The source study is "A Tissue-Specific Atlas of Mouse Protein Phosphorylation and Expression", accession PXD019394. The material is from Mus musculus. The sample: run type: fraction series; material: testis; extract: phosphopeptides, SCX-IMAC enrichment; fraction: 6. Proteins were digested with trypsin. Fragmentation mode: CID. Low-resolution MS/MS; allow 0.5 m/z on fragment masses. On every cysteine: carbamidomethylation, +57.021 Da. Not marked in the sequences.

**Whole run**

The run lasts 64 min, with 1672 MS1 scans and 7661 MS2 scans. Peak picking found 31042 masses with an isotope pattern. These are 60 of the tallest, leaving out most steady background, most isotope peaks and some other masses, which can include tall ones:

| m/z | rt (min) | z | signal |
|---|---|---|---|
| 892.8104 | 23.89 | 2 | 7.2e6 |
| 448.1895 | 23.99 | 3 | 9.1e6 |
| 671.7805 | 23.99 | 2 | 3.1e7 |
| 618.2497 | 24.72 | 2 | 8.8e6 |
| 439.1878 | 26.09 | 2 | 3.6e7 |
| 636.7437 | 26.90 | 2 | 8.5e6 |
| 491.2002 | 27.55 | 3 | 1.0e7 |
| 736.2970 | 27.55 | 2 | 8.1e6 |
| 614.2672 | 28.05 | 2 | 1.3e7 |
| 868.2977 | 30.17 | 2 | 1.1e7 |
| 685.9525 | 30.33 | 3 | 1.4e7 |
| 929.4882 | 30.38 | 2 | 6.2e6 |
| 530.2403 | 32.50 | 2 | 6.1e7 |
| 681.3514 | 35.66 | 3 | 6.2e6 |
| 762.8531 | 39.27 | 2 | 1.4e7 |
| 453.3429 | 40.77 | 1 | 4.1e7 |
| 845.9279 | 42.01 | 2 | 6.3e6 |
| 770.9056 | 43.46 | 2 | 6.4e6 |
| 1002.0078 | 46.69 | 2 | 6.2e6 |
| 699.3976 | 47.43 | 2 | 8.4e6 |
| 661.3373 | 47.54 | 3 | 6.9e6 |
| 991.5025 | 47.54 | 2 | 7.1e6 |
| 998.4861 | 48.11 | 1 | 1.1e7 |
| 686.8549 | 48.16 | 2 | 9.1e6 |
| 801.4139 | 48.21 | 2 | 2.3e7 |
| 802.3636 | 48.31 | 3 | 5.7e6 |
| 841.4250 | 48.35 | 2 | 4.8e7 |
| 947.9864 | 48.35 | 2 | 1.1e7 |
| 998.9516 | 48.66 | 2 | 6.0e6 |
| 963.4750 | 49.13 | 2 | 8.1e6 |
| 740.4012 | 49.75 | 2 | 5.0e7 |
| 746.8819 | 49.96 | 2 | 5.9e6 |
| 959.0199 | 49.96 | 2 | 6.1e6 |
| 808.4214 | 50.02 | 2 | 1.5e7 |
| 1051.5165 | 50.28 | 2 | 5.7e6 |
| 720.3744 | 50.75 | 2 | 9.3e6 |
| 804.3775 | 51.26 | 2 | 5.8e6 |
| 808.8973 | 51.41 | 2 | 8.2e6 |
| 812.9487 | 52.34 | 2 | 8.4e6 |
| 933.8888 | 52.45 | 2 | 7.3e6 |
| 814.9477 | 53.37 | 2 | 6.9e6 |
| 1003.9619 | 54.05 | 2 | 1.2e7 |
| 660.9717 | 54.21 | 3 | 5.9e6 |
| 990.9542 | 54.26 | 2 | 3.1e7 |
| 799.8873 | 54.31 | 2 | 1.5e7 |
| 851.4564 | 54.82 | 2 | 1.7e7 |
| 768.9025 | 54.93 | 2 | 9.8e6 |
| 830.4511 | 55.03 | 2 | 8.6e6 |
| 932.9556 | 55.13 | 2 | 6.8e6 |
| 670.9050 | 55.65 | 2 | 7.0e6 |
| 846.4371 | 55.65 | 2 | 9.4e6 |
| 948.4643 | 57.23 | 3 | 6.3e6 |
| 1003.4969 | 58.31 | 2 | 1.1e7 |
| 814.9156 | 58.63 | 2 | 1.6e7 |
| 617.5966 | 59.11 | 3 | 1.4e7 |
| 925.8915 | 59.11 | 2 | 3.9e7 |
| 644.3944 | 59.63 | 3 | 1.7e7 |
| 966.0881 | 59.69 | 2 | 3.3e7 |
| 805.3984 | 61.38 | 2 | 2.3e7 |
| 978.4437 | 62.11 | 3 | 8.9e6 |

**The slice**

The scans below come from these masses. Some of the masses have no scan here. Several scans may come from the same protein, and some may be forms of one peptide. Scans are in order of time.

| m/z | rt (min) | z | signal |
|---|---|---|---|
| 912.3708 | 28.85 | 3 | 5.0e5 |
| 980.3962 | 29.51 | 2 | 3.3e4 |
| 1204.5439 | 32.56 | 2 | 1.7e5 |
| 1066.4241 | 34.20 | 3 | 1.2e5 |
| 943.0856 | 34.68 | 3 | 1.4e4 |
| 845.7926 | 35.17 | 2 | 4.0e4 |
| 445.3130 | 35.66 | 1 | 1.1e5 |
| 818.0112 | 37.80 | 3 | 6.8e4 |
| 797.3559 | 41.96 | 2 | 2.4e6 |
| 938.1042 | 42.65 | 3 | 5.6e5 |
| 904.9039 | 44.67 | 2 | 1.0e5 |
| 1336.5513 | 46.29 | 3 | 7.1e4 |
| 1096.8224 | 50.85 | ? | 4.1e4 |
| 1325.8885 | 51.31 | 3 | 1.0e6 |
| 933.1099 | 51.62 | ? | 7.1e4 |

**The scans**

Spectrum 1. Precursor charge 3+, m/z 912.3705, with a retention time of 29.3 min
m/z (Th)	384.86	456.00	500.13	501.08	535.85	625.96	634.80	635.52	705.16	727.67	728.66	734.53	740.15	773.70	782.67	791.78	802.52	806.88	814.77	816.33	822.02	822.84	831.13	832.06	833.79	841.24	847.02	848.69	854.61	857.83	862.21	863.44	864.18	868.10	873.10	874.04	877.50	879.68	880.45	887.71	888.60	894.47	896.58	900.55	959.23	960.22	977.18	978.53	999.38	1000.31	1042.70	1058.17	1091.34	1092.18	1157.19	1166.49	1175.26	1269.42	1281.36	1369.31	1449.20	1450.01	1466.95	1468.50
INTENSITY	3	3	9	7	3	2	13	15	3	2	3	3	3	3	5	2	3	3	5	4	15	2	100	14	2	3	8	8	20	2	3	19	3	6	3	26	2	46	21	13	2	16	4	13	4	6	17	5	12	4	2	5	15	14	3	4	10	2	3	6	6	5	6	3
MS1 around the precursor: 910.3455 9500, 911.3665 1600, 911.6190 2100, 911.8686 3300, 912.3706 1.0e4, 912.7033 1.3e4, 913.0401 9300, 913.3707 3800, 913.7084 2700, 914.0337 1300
Ions assigned: y10++ 500.13, y13++ 634.80, y17++ 831.13, y24+++ 854.61, precursor-H3PO4+++ 879.68, b8+ 894.47, b9-H3PO4+ 977.18, y19++ 978.53, y10+ 999.38, y10+ isotope 1000.31, b9-NH3+ 1058.17, y21++ or b22-H3PO4++ 1091.34, y22++ 1175.26, b11+ 1269.42
Rank 1: SSPDS[Phospho]PENT[Phospho]PPPTPTAPSSGSQHSGR [about even]; alternatively SS[Phospho]PDSPENT[Phospho]PPPTPTAPSSGSQHSGR [less likely]; alternatively S[Phospho]SPDSPENT[Phospho]PPPTPTAPSSGSQHSGR [less likely]

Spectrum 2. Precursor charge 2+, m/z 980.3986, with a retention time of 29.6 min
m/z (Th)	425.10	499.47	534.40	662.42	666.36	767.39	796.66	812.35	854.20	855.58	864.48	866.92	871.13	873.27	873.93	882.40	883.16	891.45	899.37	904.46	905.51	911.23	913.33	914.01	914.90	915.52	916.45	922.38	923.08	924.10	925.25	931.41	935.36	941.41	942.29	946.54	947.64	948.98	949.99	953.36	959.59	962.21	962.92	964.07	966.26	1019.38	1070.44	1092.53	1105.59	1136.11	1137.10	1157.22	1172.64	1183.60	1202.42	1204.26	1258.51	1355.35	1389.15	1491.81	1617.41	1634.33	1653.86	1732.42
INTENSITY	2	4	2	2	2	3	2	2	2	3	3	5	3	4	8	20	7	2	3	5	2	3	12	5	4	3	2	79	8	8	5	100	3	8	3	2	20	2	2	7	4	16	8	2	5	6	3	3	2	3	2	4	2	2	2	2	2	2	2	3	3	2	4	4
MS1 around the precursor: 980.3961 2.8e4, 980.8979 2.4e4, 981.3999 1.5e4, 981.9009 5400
Ions assigned: y6+ 666.36, y7+ 767.39, y15++ 866.92, b7-NH3+ 873.27, precursor-H3PO4++ 931.41, y9+ 941.41, y9+ isotope 942.29, b8+ 1019.38, y10+ 1070.44
Rank 1: RASQS[Phospho]S[Phospho]LESSTGPSYSR [less likely]; alternatively RAS[Phospho]QSS[Phospho]LESSTGPSYSR [less likely]; alternatively RAS[Phospho]QS[Phospho]SLESSTGPSYSR [less likely]

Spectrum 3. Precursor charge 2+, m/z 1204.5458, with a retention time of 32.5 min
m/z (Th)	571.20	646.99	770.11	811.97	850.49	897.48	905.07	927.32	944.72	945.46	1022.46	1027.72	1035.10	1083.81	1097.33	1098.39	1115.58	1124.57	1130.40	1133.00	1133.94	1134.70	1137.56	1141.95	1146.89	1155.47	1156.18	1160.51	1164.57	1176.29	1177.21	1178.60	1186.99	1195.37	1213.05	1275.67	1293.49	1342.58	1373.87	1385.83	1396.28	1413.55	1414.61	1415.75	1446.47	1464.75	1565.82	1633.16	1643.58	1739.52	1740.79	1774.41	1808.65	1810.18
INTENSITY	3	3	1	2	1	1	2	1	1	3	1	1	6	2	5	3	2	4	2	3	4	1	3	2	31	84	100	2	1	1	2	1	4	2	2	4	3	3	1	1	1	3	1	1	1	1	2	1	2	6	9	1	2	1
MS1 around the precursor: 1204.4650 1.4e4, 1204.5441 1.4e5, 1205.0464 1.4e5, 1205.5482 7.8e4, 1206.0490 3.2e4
Ions assigned: b5-H3PO4+ 571.20, y18-H3PO4++ 905.07, b10-H3PO4+ 1097.33, precursor-H3PO4++ 1155.47, b10-H2O+ 1177.21, y13+ 1342.58, y14+ 1413.55, y14+ isotope 1414.61, y17+ 1739.52, y18-H3PO4+ 1808.65
Rank 1: [Acetyl]-AEMKS[Phospho]PTKAEPATPAEAAQSDR [more likely than not]; alternatively [Acetyl]-AEMKSPTKAEPAT[Phospho]PAEAAQSDR [less likely]

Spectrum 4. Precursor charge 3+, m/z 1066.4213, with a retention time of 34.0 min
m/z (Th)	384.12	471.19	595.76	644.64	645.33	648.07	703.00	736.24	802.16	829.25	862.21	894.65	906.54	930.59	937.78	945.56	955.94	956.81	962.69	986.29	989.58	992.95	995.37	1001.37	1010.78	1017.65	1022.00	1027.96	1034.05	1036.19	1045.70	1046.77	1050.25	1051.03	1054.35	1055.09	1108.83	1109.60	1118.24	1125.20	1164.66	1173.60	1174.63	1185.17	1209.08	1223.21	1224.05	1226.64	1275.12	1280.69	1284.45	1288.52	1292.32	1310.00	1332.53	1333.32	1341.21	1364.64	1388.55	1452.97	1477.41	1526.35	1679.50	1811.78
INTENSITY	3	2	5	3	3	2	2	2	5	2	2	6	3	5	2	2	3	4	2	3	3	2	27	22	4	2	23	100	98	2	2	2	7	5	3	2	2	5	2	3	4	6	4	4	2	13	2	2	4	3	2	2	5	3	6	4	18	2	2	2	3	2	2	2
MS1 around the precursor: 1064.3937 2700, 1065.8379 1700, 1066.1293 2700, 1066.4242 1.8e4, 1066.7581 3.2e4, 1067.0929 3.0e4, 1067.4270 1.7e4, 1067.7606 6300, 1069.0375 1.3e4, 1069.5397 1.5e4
Ions assigned: b4+ 384.12, b5+ 471.19, y10-H3PO4++ 595.76, b7-NH3+ 736.24, y13++ 802.16, y15++ 930.59, y16++ 995.37, precursor-H3PO4+++ 1034.05, y19++ 1173.60, y20++ 1223.21, b22-H3PO4++ 1226.64, y21++ 1280.69, y10+ 1288.52, b26-H3PO4++ 1477.41, b26++ 1526.35, b17-H3PO4+ 1811.78
Rank 1: [Gln->pyro-Glu]-QSNASS[Phospho]DVEVEEKETNVS[Phospho]KEDTDQEEK [less likely]; alternatively [Gln->pyro-Glu]-QSNASS[Phospho]DVEVEEKETNVSKEDT[Phospho]DQEEK [less likely]; alternatively [Gln->pyro-Glu]-QSNAS[Phospho]SDVEVEEKETNVS[Phospho]KEDTDQEEK [less likely]; alternatively [Gln->pyro-Glu]-QSNAS[Phospho]SDVEVEEKETNVSKEDT[Phospho]DQEEK [less likely]

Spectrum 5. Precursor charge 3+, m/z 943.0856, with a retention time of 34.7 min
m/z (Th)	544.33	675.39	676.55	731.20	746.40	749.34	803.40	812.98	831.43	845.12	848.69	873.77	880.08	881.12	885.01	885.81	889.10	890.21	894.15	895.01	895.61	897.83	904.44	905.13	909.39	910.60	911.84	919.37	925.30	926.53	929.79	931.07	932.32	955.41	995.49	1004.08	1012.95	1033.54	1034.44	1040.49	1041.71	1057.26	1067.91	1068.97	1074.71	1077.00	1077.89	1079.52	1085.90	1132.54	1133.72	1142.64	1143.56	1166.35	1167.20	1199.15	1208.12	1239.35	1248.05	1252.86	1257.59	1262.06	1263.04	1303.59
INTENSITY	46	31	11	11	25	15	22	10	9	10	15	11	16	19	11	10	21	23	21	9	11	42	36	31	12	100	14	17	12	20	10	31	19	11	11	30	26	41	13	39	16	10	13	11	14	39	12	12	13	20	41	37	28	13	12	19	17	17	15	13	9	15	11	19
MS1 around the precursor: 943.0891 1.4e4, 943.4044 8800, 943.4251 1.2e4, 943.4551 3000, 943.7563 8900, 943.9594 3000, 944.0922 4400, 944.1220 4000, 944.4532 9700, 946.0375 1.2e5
Ions assigned: y6+ 544.33, y7+ 675.39, y7+ isotope 676.55, y8+ 746.40, y9+ 803.40, b15++ 812.98, y17++ 831.43, b17++ 897.83, precursor-H3PO4+++ 910.60, b9-H3PO4+ 926.53, b19-H2O++ 1004.08, b19++ 1012.95, y11+ 1033.54, y11+ isotope 1034.44, b21++ 1077.00, y12+ 1132.54, b22-H2O++ 1133.72, b22++ 1142.64, b25++ 1262.06
Rank 1: SEGTT[Phospho]PEKNAASQQDAVTEGAMPAATGK [about even]; alternatively S[Phospho]EGTTPEKNAASQQDAVTEGAMPAATGK [less likely]; alternatively SEGT[Phospho]TPEKNAASQQDAVTEGAMPAATGK [less likely]

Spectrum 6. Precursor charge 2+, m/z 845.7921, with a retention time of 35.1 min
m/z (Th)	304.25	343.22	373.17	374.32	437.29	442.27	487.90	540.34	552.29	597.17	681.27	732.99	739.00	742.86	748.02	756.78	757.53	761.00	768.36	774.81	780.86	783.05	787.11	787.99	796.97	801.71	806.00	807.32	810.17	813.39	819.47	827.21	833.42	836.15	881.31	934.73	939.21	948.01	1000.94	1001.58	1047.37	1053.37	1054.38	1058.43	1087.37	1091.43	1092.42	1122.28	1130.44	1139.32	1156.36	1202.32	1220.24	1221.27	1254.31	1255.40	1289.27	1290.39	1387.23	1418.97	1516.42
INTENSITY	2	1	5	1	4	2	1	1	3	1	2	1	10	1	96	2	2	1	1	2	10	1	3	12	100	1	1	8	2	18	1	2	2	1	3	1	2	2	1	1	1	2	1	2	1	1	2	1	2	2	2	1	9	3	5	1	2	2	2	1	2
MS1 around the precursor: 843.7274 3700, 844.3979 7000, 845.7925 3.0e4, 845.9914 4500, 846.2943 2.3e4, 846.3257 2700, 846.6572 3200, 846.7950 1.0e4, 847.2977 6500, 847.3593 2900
Ions assigned: b2+ 304.25, b3-H3PO4+ 373.17, b3-H3PO4+ isotope 374.32, y3+ 437.29, y4+ 552.29, b5-H3PO4+ 597.17, y5+ 681.27, precursor-H3PO4++ 796.97, y6+ 810.17, b7+ 881.31, y9+ 1053.37, y9+ isotope 1054.38, b9+ 1139.32, b10-H3PO4+ 1156.36, y10+ 1220.24, y10+ isotope 1221.27, b10+ 1254.31, b10+ isotope 1255.40
Rank 1: RFS[Phospho]S[Phospho]GGEEEDFDR [almost certain]

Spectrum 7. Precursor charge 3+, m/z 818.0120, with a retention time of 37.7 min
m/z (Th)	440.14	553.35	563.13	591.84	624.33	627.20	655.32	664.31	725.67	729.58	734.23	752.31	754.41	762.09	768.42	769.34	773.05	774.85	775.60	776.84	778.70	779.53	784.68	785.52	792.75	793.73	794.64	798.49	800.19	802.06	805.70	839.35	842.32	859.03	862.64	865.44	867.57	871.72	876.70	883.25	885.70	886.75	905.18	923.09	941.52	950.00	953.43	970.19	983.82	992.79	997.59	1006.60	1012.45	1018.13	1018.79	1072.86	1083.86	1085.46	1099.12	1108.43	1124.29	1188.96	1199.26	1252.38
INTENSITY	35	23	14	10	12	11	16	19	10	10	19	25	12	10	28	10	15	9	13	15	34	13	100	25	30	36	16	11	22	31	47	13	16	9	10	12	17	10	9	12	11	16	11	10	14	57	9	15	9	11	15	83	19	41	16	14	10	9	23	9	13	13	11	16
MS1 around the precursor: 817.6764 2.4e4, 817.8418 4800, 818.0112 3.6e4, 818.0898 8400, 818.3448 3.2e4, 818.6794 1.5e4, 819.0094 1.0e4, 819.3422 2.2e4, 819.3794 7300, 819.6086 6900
Ions assigned: y4+ 440.14, y5+ 553.35, y6+ 624.33, b11++ or y14-H2O++ 655.32, y14++ or y7-NH3+ 664.31, b6+ 734.23, y8+ 768.42, y8+ isotope 769.34, b14++ 784.68, y16++ 793.73, b15++ 842.32, b7+ or y9-H2O+ 865.44, y9+ 883.25, b16++ 885.70, b18++ 950.00, b19++ 1006.60, y11+ 1085.46, b21++ 1099.12, b9+ 1124.29, b10+ 1252.38
Rank 1: M[Oxidation]QAQMQMQMQGGDSDSGALGQHV isolated at M+1 [about even]; alternatively MQAQM[Oxidation]QMQMQGGDSDSGALGQHV isolated at M+1 [about even]; alternatively MQAQMQM[Oxidation]QMQGGDSDSGALGQHV isolated at M+1 [less likely]

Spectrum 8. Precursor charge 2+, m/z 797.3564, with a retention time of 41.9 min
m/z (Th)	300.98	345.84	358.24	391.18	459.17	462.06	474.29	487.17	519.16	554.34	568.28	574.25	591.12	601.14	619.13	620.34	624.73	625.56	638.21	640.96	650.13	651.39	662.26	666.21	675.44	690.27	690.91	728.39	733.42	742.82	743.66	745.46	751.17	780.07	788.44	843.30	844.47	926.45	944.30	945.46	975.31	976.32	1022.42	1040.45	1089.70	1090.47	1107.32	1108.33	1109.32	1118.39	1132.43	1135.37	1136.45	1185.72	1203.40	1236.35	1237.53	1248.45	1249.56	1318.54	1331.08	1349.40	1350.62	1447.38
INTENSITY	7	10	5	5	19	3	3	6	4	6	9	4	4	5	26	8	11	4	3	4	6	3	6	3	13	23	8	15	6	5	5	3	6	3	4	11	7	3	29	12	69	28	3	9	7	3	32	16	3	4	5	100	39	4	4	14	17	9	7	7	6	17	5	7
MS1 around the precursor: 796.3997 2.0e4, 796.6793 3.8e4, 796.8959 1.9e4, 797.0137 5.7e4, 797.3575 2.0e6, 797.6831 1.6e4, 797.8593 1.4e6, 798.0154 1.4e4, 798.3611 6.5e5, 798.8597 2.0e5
Ions assigned: b3+ 358.24, y3+ 391.18, a4+ 459.17, b4+ 487.17, y10++ 619.13, b5+ 650.13, y11++ 675.44, y6+ 728.39, b6-H2O+ 733.42, b6+ 751.17, precursor-H2O++ 788.44, y7+ 843.30, y7+ isotope 844.47, y8-H2O+ 926.45, y8+ 944.30, y8+ isotope 945.46, b9-H2O+ 1022.42, b9+ 1040.45, y9+ 1107.32, y9+ isotope 1108.33, b10+ 1203.40, y10+ 1236.35, b11+ 1318.54, y11+ 1349.40, b12+ 1447.38
Rank 1: MLLEYTDSSYDEK [almost certain]

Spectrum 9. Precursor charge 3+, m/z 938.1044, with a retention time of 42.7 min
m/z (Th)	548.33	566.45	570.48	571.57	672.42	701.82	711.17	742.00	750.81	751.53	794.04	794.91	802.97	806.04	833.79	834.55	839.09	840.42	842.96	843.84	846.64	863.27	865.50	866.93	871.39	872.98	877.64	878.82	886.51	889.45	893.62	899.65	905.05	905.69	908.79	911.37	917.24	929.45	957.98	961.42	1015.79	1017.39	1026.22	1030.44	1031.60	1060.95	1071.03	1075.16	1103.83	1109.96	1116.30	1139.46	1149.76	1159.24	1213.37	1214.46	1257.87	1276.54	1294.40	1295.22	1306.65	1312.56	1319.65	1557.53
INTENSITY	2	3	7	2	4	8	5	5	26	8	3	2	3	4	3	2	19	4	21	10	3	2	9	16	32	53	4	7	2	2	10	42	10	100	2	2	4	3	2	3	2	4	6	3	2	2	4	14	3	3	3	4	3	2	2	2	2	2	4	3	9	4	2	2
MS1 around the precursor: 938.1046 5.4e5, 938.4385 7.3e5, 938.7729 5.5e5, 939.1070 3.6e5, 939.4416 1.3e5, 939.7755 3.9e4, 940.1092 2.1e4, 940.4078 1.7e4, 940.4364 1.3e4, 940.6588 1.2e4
Ions assigned: b6-H3PO4+ 566.45, y10++ 570.48, y6+ 672.42, y13++ 750.81, y15-H3PO4++ 794.04, y23-H2O+++ or y23-NH3+++ 839.09, y15++ 842.96, b17-H3PO4++ 893.62, precursor-H3PO4+++ 905.69, y8+ 929.45, b18-H3PO4++ 957.98, b9+ 961.42, b10-H3PO4+ 1030.44, b19++ 1071.03, y19++ 1075.16, b12-H3PO4+ 1214.46, y11+ 1306.65, b12+ 1312.56, b24++ 1319.65
Rank 1: LS[Phospho]PAKSPSLS[Phospho]PSPPS[Phospho]PIEKTPLGER [about even]; alternatively LSPAKS[Phospho]PSLS[Phospho]PSPPS[Phospho]PIEKTPLGER [less likely]; alternatively LS[Phospho]PAKSPSLSPS[Phospho]PPS[Phospho]PIEKTPLGER [less likely]

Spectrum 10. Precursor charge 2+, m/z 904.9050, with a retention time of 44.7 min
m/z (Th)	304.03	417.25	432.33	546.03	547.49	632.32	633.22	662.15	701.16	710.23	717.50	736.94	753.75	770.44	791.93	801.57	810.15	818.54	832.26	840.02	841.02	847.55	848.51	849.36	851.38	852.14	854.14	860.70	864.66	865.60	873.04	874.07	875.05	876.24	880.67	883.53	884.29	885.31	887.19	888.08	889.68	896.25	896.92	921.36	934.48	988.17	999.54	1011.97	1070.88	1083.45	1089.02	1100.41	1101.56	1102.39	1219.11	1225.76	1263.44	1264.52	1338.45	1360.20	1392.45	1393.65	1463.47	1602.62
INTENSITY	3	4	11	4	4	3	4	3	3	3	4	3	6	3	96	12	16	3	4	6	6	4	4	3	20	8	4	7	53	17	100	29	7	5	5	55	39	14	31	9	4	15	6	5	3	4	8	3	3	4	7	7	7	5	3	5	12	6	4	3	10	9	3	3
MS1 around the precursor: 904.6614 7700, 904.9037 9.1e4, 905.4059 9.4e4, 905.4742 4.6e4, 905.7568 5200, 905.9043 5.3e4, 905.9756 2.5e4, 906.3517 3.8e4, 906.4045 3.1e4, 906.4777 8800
Ions assigned: b2+ 304.03, b3+ 417.25, y3+ 432.33, b4+ 546.03, y10++ 632.32, y5+ 710.23, b6+ 810.15, y7+ 884.29, y7+ isotope 885.31, y8+ 999.54, y9-NH3+ 1083.45, y9+ 1100.41, y10+ 1263.44, y10+ isotope 1264.52, y11+ 1392.45
Rank 1: [Carbamyl]-M[Oxidation]LLEYTDSSYDEKR [highly likely]

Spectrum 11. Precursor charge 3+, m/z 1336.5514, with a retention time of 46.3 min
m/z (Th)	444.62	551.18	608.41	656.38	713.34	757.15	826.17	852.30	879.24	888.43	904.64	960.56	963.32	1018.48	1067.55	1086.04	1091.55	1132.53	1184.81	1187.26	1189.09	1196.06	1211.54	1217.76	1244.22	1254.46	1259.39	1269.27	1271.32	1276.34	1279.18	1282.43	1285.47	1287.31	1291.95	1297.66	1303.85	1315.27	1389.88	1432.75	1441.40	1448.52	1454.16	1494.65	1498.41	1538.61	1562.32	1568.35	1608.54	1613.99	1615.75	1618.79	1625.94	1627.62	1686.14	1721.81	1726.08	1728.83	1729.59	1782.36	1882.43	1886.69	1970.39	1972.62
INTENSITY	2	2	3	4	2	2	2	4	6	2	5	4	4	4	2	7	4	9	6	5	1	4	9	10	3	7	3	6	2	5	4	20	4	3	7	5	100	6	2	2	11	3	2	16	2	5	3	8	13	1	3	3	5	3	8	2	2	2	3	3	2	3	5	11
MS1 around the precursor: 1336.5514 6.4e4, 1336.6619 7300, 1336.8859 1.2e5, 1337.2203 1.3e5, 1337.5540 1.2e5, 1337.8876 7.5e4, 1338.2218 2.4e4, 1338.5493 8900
Ions assigned: b5-H2O+ 551.18, y6+ 656.38, y16-H3PO4++ 852.30, y18++ 1018.48, y20-H3PO4++ 1091.55, y10+ 1132.53, b20++ 1187.26, b21-H3PO4++ 1196.06, y32-H2O+++ 1211.54, y32+++ 1217.76, precursor-H3PO4+++ 1303.85, b25-H3PO4++ 1389.88, b12+ 1441.40, b26-H3PO4++ 1454.16, b28++ 1625.94, b29-H3PO4++ 1627.62, b34-H3PO4++ 1882.43, b33-H2O++ 1886.69, b17+ 1972.62
Rank 1: IDEPNTPYHNM[Oxidation]IGDDEDAYS[Phospho]DSEGNEVM[Oxidation]TPDILAK [more likely than not]; alternatively IDEPNTPYHNM[Oxidation]IGDDEDAYSDS[Phospho]EGNEVM[Oxidation]TPDILAK [less likely]

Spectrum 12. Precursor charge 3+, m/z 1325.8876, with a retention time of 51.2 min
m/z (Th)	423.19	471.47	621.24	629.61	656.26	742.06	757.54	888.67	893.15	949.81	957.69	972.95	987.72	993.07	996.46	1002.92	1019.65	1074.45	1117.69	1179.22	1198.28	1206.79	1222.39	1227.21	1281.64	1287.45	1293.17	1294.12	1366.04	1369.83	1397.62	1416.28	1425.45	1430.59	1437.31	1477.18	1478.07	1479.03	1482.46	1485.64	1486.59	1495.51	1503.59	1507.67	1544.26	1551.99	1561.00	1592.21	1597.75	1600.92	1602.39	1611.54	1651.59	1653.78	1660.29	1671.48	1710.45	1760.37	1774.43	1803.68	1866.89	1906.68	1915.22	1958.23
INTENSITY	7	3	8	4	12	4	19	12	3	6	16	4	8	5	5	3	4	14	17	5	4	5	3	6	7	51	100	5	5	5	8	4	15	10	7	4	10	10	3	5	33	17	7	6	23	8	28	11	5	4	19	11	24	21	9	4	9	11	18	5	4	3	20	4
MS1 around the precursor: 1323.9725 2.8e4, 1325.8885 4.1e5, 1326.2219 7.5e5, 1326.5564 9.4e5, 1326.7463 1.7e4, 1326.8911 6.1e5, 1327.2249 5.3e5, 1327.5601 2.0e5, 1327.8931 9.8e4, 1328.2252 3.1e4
Ions assigned: y6+ 656.26, y7+ 757.54, y8+ 888.67, y9+ 987.72, b20++ 1179.22, y22-H3PO4++ 1198.28, y32+++ 1206.79, y23-H3PO4++ 1227.21, y12+ 1287.45, precursor-H3PO4+++ 1293.17, b12+ 1425.45, b25++ 1430.59, b13+ 1482.46, y14-H2O+ 1485.64, b27-H3PO4++ or b26++ 1495.51, y14+ 1503.59, b27++ 1544.26, b28-H3PO4++ 1561.00, b14+ 1597.75, b29-H3PO4++ 1611.54, b29-H2O++ 1651.59, y29++ 1653.78, b30-H3PO4++ 1660.29, b32-H3PO4++ 1774.43, b34++ 1915.22
Rank 1: IDEPNTPYHNMIGDDEDAYS[Phospho]DSEGNEVMTPDILAK [more likely than not]; alternatively IDEPNTPYHNMIGDDEDAYSDS[Phospho]EGNEVMTPDILAK [less likely]

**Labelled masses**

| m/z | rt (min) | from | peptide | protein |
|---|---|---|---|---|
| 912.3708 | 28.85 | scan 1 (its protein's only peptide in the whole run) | SSPDS[Phospho]PENT[Phospho]PPPTPTAPSSGSQHSGR (site uncertain) | Supt3 (rests on one peptide) |
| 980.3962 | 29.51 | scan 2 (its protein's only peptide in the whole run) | RASQS[Phospho]S[Phospho]LESSTGPSYSR (site uncertain) | Rims2 (rests on one peptide) |
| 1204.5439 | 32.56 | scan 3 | [Acetyl]-AEMKS[Phospho]PTKAEPATPAEAAQSDR (site uncertain) | Mybbp1a |
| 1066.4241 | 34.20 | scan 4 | [Gln->pyro-Glu]-QSNASS[Phospho]DVEVEEKETNVS[Phospho]KEDTDQEEK (site uncertain) | Psip1 |
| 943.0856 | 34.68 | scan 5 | SEGTT[Phospho]PEKNAASQQDAVTEGAMPAATGK (site uncertain) | Mybbp1a |
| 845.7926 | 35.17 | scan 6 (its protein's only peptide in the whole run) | RFS[Phospho]S[Phospho]GGEEEDFDR | Ablim3 (rests on one peptide) |
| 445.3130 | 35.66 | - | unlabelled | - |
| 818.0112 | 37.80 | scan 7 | M[Oxidation]QAQMQMQMQGGDSDSGALGQHV isolated at M+1 (site uncertain) | Septin2 |
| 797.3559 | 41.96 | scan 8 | MLLEYTDSSYDEK | Gstm1 |
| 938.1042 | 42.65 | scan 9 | LS[Phospho]PAKSPSLS[Phospho]PSPPS[Phospho]PIEKTPLGER (only a guess) | Map1b, if the peptide is right |
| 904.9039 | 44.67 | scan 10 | [Carbamyl]-M[Oxidation]LLEYTDSSYDEKR | Gstm1 |
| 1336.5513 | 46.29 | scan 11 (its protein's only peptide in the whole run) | IDEPNTPYHNM[Oxidation]IGDDEDAYS[Phospho]DSEGNEVM[Oxidation]TPDILAK (site uncertain) | Ppp1r2 (rests on one peptide) |
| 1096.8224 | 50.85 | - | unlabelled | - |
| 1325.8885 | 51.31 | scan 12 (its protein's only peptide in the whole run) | IDEPNTPYHNMIGDDEDAYS[Phospho]DSEGNEVMTPDILAK (site uncertain) | Ppp1r2 (rests on one peptide) |
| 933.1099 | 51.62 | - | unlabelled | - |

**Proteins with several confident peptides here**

- Scans 3 and 5: 2 peptides of Myb-binding protein 1A (Mybbp1a, Q7TPV4). These scans cover residues 2-23 and 1187-1214 of its 1344 residues.
- Scans 8 and 10: 2 peptides of Glutathione S-transferase Mu 1 (Gstm1, P10649). These scans cover residues 19-32 of its 218 residues.